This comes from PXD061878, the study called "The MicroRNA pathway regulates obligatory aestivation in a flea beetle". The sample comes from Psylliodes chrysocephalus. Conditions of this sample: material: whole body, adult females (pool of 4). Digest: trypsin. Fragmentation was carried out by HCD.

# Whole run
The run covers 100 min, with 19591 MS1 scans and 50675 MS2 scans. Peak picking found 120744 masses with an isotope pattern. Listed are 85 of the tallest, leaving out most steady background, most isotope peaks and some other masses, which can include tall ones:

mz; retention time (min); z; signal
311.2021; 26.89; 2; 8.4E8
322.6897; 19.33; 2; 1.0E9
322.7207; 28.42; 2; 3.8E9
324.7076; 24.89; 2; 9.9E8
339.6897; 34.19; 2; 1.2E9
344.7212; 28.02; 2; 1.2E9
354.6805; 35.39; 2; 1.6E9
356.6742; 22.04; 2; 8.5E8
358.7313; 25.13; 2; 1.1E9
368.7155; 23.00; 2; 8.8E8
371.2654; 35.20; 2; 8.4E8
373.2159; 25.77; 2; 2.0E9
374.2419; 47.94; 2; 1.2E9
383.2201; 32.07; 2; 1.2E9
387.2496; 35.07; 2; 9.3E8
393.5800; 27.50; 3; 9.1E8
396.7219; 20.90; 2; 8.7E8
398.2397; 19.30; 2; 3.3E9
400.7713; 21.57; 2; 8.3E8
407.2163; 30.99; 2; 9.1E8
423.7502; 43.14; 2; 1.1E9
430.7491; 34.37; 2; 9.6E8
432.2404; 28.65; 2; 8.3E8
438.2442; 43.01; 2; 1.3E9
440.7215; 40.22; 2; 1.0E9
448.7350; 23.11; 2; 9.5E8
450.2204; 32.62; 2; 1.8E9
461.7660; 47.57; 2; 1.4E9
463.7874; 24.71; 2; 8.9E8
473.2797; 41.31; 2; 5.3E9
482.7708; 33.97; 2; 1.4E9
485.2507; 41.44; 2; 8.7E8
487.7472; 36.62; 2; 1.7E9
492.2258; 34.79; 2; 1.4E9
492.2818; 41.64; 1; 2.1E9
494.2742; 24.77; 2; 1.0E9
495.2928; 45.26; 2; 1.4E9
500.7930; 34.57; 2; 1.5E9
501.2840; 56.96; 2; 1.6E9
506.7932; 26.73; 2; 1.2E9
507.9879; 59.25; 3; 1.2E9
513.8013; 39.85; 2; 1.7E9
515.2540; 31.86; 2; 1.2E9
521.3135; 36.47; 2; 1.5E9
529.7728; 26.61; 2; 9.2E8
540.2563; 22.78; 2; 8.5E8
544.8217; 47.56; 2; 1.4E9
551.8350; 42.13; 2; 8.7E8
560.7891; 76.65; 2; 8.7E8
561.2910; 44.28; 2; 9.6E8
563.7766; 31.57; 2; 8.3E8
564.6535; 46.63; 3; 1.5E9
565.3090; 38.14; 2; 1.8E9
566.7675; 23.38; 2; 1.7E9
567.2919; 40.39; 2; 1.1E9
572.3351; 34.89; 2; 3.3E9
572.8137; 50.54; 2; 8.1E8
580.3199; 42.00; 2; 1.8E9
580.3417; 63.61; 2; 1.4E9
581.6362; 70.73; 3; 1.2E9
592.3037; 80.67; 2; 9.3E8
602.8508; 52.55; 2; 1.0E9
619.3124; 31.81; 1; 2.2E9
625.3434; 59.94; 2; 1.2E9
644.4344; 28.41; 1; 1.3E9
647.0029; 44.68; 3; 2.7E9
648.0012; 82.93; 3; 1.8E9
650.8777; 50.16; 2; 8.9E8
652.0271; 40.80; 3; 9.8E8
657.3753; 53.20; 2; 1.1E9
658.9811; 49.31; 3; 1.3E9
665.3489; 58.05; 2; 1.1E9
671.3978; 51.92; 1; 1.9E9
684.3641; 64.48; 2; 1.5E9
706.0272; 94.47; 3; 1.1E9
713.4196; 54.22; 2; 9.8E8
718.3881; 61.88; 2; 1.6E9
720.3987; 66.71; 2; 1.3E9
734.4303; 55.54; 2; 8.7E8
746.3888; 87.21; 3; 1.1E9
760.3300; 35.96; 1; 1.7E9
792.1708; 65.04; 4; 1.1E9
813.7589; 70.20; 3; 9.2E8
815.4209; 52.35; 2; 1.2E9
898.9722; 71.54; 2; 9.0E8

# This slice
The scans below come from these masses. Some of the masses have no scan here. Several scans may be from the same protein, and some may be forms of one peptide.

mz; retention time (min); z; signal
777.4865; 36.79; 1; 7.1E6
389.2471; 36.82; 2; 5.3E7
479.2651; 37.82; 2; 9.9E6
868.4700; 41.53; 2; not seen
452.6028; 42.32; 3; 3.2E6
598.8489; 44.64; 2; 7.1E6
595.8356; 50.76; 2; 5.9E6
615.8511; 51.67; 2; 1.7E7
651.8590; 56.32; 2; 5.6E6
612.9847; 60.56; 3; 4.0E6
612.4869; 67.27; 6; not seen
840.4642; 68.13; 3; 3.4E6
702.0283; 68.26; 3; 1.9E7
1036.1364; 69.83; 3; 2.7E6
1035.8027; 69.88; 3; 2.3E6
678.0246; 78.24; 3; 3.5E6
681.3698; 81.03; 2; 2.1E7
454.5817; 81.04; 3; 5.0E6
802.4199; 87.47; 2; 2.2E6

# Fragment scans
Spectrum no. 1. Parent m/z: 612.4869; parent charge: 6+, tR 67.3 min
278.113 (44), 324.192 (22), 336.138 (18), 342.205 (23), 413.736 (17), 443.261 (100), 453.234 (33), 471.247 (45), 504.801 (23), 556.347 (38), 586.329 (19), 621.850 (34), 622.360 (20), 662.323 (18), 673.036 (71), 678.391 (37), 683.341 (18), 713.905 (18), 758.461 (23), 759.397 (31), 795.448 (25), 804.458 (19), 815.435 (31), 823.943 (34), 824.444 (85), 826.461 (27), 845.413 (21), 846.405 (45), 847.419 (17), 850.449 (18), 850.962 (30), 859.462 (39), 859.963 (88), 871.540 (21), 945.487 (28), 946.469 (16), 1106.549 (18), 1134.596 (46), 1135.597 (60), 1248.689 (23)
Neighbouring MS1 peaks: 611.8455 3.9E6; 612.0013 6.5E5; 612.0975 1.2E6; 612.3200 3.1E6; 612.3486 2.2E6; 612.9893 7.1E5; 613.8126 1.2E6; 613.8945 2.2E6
Assignments: 342.21: internal IID, 504.80: y8 2+, 586.33: y9 2+, 621.85: y10 2+, 662.32: internal PHDQLA, 673.04: y17 3+, 678.39: y11 2+, 713.91: y12 2+, 759.40: y20 3+, 871.54: y7
Proposed sequence: FGVQDPEVHSALLSGDPHDQLAIAYHLIIDNKR picked at isotope +1
ID confidence: probable
Lower-ranked matches: -
From: non-specific serine/threonine protein kinase (PSYICH_LOCUS3172, A0A9P0G519)

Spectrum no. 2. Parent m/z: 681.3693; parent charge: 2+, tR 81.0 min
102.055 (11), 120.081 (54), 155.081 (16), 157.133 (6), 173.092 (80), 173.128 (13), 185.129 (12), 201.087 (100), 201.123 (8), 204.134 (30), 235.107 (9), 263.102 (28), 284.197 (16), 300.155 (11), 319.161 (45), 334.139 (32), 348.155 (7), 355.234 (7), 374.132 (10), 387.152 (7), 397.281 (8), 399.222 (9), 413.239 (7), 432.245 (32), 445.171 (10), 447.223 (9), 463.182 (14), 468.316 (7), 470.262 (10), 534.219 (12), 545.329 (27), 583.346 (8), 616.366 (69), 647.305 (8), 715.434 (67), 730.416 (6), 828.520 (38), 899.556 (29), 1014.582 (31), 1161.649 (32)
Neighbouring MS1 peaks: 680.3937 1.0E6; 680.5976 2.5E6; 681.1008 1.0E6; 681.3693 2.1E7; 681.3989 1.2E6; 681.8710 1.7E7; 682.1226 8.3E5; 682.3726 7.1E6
Assignments: 102.06: imm(E), 120.08: imm(F), 157.13: internal AL-CO, 173.09: a2, 185.13: internal AL, 201.09: b2, 204.13: y2, 235.11: internal FD-CO, 263.10: internal FD, 284.20: internal ALV, 300.16: internal DAL, 319.16: y3, 334.14: internal FDA, 348.16: b3, 355.23: internal ALVA, 397.28: internal LVAL, 399.22: internal DALV, 413.24: internal ALID, 432.25: y4, 445.17: b4-H2O, 447.22: internal FDAL, 463.18: b4, 534.22: b5, 545.33: y5, 616.37: y6, 647.31: b6, 715.43: y7, 828.52: y8, 899.56: y9, 1014.58: y10, 1161.65: y11
Proposed sequence: AEFDALVALIDGK
ID confidence: confident
Lower-ranked matches: -
From: PPPDE domain-containing protein (PSYICH_LOCUS9879, A0A9P0GHG8)

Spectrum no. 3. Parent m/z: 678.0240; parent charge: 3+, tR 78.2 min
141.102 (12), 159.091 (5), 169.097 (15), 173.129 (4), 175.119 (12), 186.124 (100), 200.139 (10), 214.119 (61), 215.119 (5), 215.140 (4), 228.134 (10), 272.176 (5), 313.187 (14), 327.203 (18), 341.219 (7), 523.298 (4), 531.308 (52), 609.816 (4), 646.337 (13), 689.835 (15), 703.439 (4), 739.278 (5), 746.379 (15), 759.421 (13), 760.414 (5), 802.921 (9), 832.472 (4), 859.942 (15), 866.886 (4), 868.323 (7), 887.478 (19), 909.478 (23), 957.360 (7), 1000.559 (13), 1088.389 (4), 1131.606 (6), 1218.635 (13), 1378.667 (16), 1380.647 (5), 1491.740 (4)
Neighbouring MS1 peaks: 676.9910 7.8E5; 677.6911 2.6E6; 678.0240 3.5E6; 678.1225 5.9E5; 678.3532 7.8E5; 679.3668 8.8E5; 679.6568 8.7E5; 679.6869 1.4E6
Assignments: 175.12: y1, 186.12: a2, 200.14: internal NL-CO, 214.12: b2, 228.13: internal NL, 313.19: b3, 327.20: internal VNL, 341.22: internal NLL, 531.31: y4, 609.82: y10 2+, 646.34: y5, 689.84: y11 2+, 746.38: y12 2+, 759.42: y6, 802.92: y13 2+, 859.94: y14 2+, 887.48: y7, 909.48: y15 2+, 1000.56: y8, 1131.61: y9, 1218.64: y10, 1378.67: y11, 1491.74: y12
Proposed sequence: NVVNLLC(+57.02)SMLQIDPMKR picked at isotope +1
ID confidence: confident
Lower-ranked matches: -
From: non-specific serine/threonine protein kinase (PSYICH_LOCUS3172, A0A9P0G519)

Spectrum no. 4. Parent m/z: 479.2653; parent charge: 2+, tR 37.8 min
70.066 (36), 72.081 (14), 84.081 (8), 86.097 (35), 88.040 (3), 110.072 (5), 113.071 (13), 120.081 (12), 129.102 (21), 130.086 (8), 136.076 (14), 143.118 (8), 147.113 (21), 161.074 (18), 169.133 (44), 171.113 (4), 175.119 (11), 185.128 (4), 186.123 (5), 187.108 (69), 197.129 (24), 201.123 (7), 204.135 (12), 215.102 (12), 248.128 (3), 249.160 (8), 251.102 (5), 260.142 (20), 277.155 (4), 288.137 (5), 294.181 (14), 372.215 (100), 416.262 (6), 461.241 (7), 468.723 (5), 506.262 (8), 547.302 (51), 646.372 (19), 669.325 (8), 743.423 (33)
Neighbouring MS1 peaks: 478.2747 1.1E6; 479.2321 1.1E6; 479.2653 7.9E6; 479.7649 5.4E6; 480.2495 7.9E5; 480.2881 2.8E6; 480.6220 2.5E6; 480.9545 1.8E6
Assignments: 70.07: imm(P), 72.08: imm(V), 86.10: imm(L/I), 88.04: a1, 169.13: internal VP-CO, 175.12: y1, 187.11: a2, 197.13: internal VP, 215.10: b2, 372.22: y6 2+, 416.26: y3, 547.30: y4, 646.37: y5, 743.42: y6
Proposed sequence: DVPVMQIR
ID confidence: confident
Lower-ranked matches: -
From: Coatomer subunit alpha (PSYICH_LOCUS14962, A0A9P0GIN8)

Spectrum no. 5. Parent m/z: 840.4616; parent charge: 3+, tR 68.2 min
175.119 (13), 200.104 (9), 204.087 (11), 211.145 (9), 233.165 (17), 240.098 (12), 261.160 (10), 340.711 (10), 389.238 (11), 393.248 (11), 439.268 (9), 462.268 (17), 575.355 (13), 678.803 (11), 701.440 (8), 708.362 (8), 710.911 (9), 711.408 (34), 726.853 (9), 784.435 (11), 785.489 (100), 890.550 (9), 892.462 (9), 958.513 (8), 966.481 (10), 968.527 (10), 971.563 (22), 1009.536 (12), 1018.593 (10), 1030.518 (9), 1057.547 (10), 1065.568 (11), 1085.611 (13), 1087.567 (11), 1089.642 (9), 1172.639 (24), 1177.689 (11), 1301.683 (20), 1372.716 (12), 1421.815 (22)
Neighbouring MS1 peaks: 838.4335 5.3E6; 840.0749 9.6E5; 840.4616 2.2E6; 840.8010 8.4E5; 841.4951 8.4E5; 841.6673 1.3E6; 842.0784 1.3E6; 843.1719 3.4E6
Assignments: 175.12: y1, 200.10: internal QA, 211.15: internal PI, 233.17: a2, 261.16: b2, 340.71: b6 2+, 389.24: b7 2+, 393.25: y7 2+, 462.27: y4, 575.36: y5, 785.49: y7, 890.55: b8, 968.53: y17 2+, 971.56: y8, 1018.59: b9, 1065.57: y19 2+, 1085.61: y9, 1172.64: y10, 1301.68: y11, 1372.72: y12
Proposed sequence: FLKPPPPIQQAESNWPLLTVSR picked at isotope +1
ID confidence: probable
Lower-ranked matches: -
From: Coatomer subunit alpha (PSYICH_LOCUS14962, A0A9P0GIN8)

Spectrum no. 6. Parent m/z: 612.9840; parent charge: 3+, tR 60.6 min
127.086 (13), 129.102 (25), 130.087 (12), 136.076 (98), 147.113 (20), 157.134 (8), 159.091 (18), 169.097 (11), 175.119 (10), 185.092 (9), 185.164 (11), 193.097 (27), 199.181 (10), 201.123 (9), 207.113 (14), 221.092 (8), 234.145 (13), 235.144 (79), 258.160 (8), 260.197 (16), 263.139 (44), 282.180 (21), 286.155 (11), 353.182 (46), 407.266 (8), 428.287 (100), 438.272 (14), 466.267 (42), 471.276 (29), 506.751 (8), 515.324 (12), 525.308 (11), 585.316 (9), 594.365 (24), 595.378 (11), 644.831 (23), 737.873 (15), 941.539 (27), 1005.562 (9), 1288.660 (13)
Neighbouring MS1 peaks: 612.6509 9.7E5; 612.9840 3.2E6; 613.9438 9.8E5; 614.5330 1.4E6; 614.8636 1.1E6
Assignments: 129.10: y1-H2O, 130.09: y1-NH3, 136.08: imm(Y), 147.11: y1, 159.09: imm(W), 234.15: y2, 235.14: a2, 263.14: b2, 644.83: y12 2+, 737.87: y13 2+, 1288.66: y12
Proposed sequence: YVVWSSDMSHLALLSK picked at isotope +1
ID confidence: probable
Lower-ranked matches: -
From: Coatomer subunit alpha (PSYICH_LOCUS14962, A0A9P0GIN8)

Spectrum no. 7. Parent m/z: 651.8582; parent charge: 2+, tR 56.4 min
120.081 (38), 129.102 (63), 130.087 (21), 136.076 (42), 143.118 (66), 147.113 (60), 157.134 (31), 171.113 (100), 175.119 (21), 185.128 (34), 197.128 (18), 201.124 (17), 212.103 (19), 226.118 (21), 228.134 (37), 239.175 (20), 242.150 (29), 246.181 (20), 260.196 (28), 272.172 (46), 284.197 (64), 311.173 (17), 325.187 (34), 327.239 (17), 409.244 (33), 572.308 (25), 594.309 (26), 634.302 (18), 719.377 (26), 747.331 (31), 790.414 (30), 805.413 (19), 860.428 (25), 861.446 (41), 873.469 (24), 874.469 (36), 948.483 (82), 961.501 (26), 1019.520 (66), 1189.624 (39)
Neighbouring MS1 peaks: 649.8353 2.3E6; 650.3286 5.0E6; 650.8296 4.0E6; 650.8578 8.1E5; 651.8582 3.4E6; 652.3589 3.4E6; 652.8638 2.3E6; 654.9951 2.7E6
Assignments: 120.08: imm(F), 129.10: y1-H2O, 130.09: y1-NH3, 136.08: imm(Y), 143.12: a2, 147.11: y1, 157.13: internal LA-CO, 171.11: b2, 185.13: internal LA, 242.15: internal GLA, 246.18: y2, 284.20: b3, 409.24: y3, 572.31: y4, 719.38: y5, 790.41: y6, 861.45: y7, 948.48: y8, 1019.52: y9, 1189.62: y11
Proposed sequence: IGLASAAFYYVK
ID confidence: confident
Lower-ranked matches: -
From: MICOS complex subunit MIC13 (PSYICH_LOCUS7788, A0A9P0GE48)

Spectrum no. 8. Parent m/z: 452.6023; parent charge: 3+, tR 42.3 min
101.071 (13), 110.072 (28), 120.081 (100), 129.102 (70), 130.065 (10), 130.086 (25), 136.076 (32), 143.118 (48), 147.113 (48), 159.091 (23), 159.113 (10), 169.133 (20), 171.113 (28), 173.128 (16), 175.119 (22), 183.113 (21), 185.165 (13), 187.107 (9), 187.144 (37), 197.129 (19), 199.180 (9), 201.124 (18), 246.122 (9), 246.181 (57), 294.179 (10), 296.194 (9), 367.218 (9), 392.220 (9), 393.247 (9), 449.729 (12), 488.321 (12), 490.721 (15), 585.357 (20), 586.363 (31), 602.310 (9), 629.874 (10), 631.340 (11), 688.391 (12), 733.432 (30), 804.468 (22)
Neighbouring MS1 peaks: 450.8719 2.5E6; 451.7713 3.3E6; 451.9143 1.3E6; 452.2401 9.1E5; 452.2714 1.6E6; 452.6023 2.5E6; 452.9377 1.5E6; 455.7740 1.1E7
Assignments: 120.08: imm(F), 129.10: y1-H2O, 130.09: y1-NH3, 147.11: y1, 246.18: y2, 294.18: b3, 296.19: internal PVV, 392.22: b7 2+, 393.25: b4, 629.87: y11 2+, 688.39: y6
Proposed sequence: PPVVFKDVIDVK
ID confidence: confident
Lower-ranked matches: -
From: PPPDE domain-containing protein (PSYICH_LOCUS9879, A0A9P0GHG8)

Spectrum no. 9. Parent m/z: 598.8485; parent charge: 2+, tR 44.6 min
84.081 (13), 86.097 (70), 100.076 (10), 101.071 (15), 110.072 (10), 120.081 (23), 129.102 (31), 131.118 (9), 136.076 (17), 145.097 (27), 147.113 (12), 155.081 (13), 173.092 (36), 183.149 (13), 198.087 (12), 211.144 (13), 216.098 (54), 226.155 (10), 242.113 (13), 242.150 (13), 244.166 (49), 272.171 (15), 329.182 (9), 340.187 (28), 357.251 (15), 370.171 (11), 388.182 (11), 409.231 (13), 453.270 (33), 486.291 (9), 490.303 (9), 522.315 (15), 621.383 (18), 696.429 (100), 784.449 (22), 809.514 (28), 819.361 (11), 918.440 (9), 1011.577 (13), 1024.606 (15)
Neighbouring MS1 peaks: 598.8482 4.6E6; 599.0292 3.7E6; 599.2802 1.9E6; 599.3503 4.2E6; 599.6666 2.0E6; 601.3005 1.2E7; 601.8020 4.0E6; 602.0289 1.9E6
Assignments: 84.08: imm(K-NH3), 86.10: imm(L/I), 101.07: imm(Q), 129.10: y1-H2O, 145.10: a2, 147.11: y1, 155.08: b2-H2O, 173.09: b2, 183.15: internal LP-CO, 198.09: internal SQ-H2O, 211.14: internal LP, 216.10: internal SQ, 226.16: y2-H2O, 242.11: b3-H2O, 242.15: internal QL, 244.17: y2, 329.18: internal SQL, 340.19: internal PIE, 357.25: y3, 370.17: b4-H2O, 388.18: b4, 453.27: internal LPIE, 486.29: y4, 696.43: y6, 809.51: y7, 1024.61: y9
Proposed sequence: ATSQLPIELPK
ID confidence: confident
Lower-ranked matches: -
From: MICOS complex subunit MIC13 (PSYICH_LOCUS7788, A0A9P0GE48)

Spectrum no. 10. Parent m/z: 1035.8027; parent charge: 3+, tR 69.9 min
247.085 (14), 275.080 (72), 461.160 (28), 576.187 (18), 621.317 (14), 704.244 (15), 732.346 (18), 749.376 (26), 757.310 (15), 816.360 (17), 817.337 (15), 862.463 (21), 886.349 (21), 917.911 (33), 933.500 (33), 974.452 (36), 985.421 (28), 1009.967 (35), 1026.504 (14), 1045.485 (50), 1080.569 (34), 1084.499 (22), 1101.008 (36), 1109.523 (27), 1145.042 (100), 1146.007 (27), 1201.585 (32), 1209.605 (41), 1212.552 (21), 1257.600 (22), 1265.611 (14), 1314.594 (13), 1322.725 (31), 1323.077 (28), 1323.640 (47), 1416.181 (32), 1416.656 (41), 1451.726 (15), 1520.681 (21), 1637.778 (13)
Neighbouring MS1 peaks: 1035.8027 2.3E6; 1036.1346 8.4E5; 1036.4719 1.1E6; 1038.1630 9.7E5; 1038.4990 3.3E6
Assignments: 247.09: a2, 275.08: b2, 461.16: b3, 576.19: b4, 704.24: b5, 757.31: y5, 816.36: y13-NH3 2+, 817.34: b6, 886.35: y6, 917.91: y14 2+, 974.45: y15 2+, 985.42: y7, 1009.97: y16 2+, 1045.49: y17 2+, 1084.50: y8, 1101.01: y18-NH3 2+, 1109.52: y18 2+, 1145.04: y19 2+, 1201.59: y20 2+, 1212.55: y9, 1265.61: y21 2+, 1314.59: y22-NH3 2+, 1416.18: y23 2+, 1520.68: y12
Proposed sequence: NC(+57.02)WDQLAQAALWQGNHQVVEMC(+57.02)YQR
ID confidence: confident
Lower-ranked matches: -
From: Coatomer subunit alpha (PSYICH_LOCUS14962, A0A9P0GIN8)

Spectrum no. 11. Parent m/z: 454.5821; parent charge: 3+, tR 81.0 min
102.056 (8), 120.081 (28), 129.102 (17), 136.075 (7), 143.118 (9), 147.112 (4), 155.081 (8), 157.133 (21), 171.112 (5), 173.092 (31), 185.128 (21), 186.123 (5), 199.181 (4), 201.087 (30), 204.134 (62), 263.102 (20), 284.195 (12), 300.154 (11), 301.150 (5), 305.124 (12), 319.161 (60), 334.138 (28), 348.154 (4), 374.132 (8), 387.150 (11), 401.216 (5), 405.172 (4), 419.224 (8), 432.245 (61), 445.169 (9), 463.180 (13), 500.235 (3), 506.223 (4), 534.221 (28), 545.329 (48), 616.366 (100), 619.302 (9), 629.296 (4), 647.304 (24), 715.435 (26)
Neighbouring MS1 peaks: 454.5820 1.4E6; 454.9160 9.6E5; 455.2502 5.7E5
Same neutral mass as scan 2, in a different charge state and at about the same time. The peaks in common include scan 2's b5, b6, y2, y3, y4, y5, y6 and y7.
Assignments: 102.06: imm(E), 120.08: imm(F), 129.10: y1-H2O, 143.12: internal VA-CO, 147.11: y1, 157.13: internal AL-CO, 171.11: internal VA, 173.09: a2, 185.13: internal AL, 186.12: y2-H2O, 201.09: b2, 204.13: y2, 263.10: internal FD, 284.20: internal ALV, 300.15: internal DAL, 301.15: y3-H2O, 319.16: y3, 334.14: internal FDA, 348.15: b3, 432.25: y4, 445.17: b4-H2O, 463.18: b4, 506.22: a5, 534.22: b5, 545.33: y5, 616.37: y6, 629.30: b6-H2O, 647.30: b6, 715.44: y7
Proposed sequence: AEFDALVALIDGK
ID confidence: confident
Lower-ranked matches: -
From: PPPDE domain-containing protein (PSYICH_LOCUS9879, A0A9P0GHG8)

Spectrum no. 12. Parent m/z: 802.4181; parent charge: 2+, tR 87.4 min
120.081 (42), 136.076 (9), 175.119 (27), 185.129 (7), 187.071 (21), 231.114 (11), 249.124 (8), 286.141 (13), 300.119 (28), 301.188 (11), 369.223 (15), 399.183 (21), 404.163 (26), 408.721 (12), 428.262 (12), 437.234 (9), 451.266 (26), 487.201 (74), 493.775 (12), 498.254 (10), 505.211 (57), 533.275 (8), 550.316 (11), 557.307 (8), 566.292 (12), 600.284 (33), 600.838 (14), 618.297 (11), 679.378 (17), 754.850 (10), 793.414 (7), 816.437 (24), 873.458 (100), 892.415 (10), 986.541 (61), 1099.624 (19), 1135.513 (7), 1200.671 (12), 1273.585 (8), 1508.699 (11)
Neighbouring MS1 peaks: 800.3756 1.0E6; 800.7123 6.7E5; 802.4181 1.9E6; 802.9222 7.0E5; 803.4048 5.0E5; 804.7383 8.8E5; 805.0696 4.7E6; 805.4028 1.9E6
Assignments: 120.08: imm(F), 136.08: imm(Y), 175.12: y1, 231.11: internal FT-H2O, 249.12: internal FT, 404.16: b3, 408.72: y6 2+, 437.23: y7 2+, 451.27: y3, 487.20: b4-H2O, 493.78: y8 2+, 505.21: b4, 550.32: y9 2+, 566.29: y4, 600.28: b5-H2O, 600.84: y10 2+, 618.30: b5, 679.38: y5, 793.41: precursor-H2O 2+, 816.44: y6, 873.46: y7, 986.54: y8, 1099.62: y9, 1200.67: y10
Proposed sequence: C(+39.99)IFTLLGHLDYIR
ID confidence: likely
Lower-ranked matches: -
From: Coatomer subunit alpha (PSYICH_LOCUS14962, A0A9P0GIN8), if the peptide is right

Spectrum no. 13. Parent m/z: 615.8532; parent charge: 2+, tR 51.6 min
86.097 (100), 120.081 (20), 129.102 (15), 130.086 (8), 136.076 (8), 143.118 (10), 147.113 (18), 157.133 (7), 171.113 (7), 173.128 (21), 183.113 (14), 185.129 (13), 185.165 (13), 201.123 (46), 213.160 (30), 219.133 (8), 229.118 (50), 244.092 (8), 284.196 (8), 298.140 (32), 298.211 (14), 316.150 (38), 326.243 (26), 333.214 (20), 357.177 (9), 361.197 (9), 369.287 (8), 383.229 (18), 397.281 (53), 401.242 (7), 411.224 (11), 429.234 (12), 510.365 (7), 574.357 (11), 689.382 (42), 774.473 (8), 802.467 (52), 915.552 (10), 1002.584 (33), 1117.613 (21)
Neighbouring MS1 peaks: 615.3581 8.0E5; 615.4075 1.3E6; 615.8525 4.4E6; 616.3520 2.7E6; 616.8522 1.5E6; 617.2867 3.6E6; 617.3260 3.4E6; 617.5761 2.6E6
Assignments: 86.10: imm(L/I), 129.10: y1-H2O, 130.09: y1-NH3, 147.11: y1, 201.12: a2, 229.12: b2, 244.09: internal DQ, 298.14: b3-H2O, 316.15: b3, 333.21: y3, 357.18: internal IDQ, 401.24: a4, 411.22: b4-H2O, 429.23: b4, 574.36: y5, 689.38: y6, 802.47: y7, 915.55: y8, 1002.58: y9, 1117.61: y10
Proposed sequence: IDSLIDQISVK
ID confidence: confident
Lower-ranked matches: -
From: PPPDE domain-containing protein (PSYICH_LOCUS9879, A0A9P0GHG8)

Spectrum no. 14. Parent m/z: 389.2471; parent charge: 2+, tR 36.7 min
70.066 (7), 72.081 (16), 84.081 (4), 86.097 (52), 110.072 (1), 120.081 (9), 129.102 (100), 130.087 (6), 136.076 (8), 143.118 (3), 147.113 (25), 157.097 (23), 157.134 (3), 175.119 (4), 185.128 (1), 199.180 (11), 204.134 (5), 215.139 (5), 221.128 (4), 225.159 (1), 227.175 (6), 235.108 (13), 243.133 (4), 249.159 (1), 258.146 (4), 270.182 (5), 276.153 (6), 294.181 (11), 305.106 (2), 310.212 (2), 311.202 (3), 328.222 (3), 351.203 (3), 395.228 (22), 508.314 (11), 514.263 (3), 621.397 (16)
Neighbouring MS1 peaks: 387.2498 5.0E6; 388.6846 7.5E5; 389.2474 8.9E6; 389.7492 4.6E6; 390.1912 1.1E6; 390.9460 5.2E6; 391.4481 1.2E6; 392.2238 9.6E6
Assignments: 72.08: imm(V), 84.08: imm(K-NH3), 86.10: imm(L/I), 120.08: imm(F), 129.10: a2, 130.09: y1-NH3, 147.11: y1, 157.10: b2, 199.18: internal LI-CO, 215.14: internal IT, 227.18: internal LI, 270.18: b3, 294.18: y2, 310.21: internal LIT-H2O, 311.20: y5 2+, 328.22: internal LIT, 395.23: y3, 508.31: y4, 621.40: y5
Proposed sequence: GVLITFK
ID confidence: confident
Lower-ranked matches: -
From: MICOS complex subunit MIC13 (PSYICH_LOCUS7788, A0A9P0GE48)

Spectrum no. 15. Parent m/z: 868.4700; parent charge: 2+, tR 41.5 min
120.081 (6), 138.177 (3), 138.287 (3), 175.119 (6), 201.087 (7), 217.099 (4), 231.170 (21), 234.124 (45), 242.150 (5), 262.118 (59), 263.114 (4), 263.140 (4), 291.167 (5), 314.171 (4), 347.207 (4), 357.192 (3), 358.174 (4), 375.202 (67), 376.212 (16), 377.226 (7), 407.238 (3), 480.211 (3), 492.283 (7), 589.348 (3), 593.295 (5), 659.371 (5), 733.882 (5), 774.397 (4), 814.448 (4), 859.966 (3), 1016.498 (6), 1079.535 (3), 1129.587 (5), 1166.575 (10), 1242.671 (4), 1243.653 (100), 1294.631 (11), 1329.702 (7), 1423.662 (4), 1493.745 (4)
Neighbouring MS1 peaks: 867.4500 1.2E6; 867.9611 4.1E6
Assignments: 175.12: y1, 407.24: b4, 589.35: b6-H2O, 733.88: y13 2+, 814.45: y7, 859.97: precursor-NH3 2+, 1016.50: y9, 1129.59: y10, 1242.67: y11, 1329.70: y12
Proposed sequence: VAVHSLLSDSPVLQDR
ID confidence: probable
Lower-ranked matches: -
From: PPPDE domain-containing protein (PSYICH_LOCUS9879, A0A9P0GHG8)

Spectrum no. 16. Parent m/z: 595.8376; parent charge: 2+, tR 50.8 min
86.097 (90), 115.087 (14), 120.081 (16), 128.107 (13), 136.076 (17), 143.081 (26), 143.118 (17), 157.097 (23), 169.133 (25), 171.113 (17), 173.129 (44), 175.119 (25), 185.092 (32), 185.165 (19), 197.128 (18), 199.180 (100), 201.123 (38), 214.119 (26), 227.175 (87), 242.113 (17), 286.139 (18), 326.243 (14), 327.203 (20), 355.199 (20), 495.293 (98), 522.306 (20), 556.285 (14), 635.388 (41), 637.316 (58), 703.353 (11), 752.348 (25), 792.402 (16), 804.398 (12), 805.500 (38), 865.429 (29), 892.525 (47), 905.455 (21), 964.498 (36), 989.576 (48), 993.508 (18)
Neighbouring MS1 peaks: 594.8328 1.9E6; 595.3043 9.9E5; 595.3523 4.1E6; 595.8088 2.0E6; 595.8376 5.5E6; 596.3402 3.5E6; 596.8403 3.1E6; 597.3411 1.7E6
Assignments: 86.10: imm(L/I), 136.08: imm(Y), 199.18: a2, 227.18: b2, 326.24: b3, 637.32: y5, 752.35: y6, 865.43: y7, 964.50: y8
Proposed sequence: LLVIDPTEYK
ID confidence: probable
Lower-ranked matches: -
From: Coatomer subunit alpha (PSYICH_LOCUS14962, A0A9P0GIN8)

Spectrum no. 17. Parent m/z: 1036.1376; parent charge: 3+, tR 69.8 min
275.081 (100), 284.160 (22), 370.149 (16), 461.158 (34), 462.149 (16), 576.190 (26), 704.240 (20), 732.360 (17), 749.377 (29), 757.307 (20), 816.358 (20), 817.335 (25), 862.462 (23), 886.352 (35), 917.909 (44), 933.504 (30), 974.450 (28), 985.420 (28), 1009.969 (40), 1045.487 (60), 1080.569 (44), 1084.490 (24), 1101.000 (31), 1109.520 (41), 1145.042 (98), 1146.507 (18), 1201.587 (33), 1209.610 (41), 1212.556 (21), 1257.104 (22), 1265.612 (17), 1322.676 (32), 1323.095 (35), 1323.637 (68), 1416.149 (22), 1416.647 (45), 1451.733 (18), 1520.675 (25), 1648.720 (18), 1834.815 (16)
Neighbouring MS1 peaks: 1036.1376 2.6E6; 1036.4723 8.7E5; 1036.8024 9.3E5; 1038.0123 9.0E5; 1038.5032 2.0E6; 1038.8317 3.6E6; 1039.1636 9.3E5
Assignments: 275.08: b2, 461.16: b3, 576.19: b4, 704.24: b5, 757.31: y5, 816.36: y13-NH3 2+, 817.34: b6, 886.35: y6, 917.91: y14 2+, 974.45: y15 2+, 985.42: y7, 1009.97: y16 2+, 1045.49: y17 2+, 1084.49: y8, 1101.00: y18-NH3 2+, 1109.52: y18 2+, 1145.04: y19 2+, 1201.59: y20 2+, 1212.56: y9, 1257.10: y21-NH3 2+, 1265.61: y21 2+, 1323.10: y22 2+, 1416.15: y23 2+, 1416.65: y23 2+ isotope, 1520.68: y12, 1648.72: y13, 1834.82: y14
Proposed sequence: NC(+57.02)WDQLAQAALWQGNHQVVEMC(+57.02)YQR picked at isotope +1
ID confidence: confident
Lower-ranked matches: -
From: Coatomer subunit alpha (PSYICH_LOCUS14962, A0A9P0GIN8)

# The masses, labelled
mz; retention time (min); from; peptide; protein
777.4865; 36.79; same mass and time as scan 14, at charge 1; GVLITFK; MICOS complex subunit MIC13 (A0A9P0GE48)
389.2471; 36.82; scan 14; GVLITFK; MICOS complex subunit MIC13 (A0A9P0GE48)
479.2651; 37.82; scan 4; DVPVMQIR; Coatomer subunit alpha (A0A9P0GIN8)
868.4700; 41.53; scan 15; VAVHSLLSDSPVLQDR; PPPDE domain-containing protein (A0A9P0GHG8)
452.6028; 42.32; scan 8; PPVVFKDVIDVK; PPPDE domain-containing protein (A0A9P0GHG8)
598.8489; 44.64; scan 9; ATSQLPIELPK; MICOS complex subunit MIC13 (A0A9P0GE48)
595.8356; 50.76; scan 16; LLVIDPTEYK; Coatomer subunit alpha (A0A9P0GIN8)
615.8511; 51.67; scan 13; IDSLIDQISVK; PPPDE domain-containing protein (A0A9P0GHG8)
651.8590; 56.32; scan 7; IGLASAAFYYVK; MICOS complex subunit MIC13 (A0A9P0GE48)
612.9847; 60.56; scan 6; YVVWSSDMSHLALLSK picked at isotope +1; Coatomer subunit alpha (A0A9P0GIN8)
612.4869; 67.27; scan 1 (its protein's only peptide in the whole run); FGVQDPEVHSALLSGDPHDQLAIAYHLIIDNKR picked at isotope +1; non-specific serine/threonine protein kinase (A0A9P0G519) (rests on one peptide)
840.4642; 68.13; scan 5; FLKPPPPIQQAESNWPLLTVSR picked at isotope +1; Coatomer subunit alpha (A0A9P0GIN8)
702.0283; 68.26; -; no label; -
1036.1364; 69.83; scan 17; NC(+57.02)WDQLAQAALWQGNHQVVEMC(+57.02)YQR picked at isotope +1; Coatomer subunit alpha (A0A9P0GIN8)
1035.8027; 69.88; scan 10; NC(+57.02)WDQLAQAALWQGNHQVVEMC(+57.02)YQR; Coatomer subunit alpha (A0A9P0GIN8)
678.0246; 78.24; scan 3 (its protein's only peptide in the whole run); NVVNLLC(+57.02)SMLQIDPMKR picked at isotope +1; non-specific serine/threonine protein kinase (A0A9P0G519) (rests on one peptide)
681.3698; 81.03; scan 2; AEFDALVALIDGK; PPPDE domain-containing protein (A0A9P0GHG8)
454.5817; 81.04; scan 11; AEFDALVALIDGK; PPPDE domain-containing protein (A0A9P0GHG8)
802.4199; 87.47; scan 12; C(+39.99)IFTLLGHLDYIR (uncertain); Coatomer subunit alpha (A0A9P0GIN8), if the peptide is right

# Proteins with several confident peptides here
- Scans 1 and 3: 2 peptides of non-specific serine/threonine protein kinase (PSYICH_LOCUS3172, A0A9P0G519). These scans cover residues 242-258 and 302-334 of its 525 residues.
- Scans 2, 8, 11, 13 and 15: 4 peptides of PPPDE domain-containing protein (PSYICH_LOCUS9879, A0A9P0GHG8). These scans cover residues 266-290, 423-438 and 519-529 of its 531 residues.
- Scans 4, 5, 6, 10, 16 and 17: 5 peptides of Coatomer subunit alpha (PSYICH_LOCUS14962, A0A9P0GIN8). These scans cover residues 353-360, 496-511, 592-601, 675-699 and 796-817 of its 1220 residues. Scan 12 may belong here too.
- Scans 7, 9 and 14: 3 peptides of MICOS complex subunit MIC13 (PSYICH_LOCUS7788, A0A9P0GE48). These scans cover residues 29-40, 69-79 and 97-103 of its 142 residues.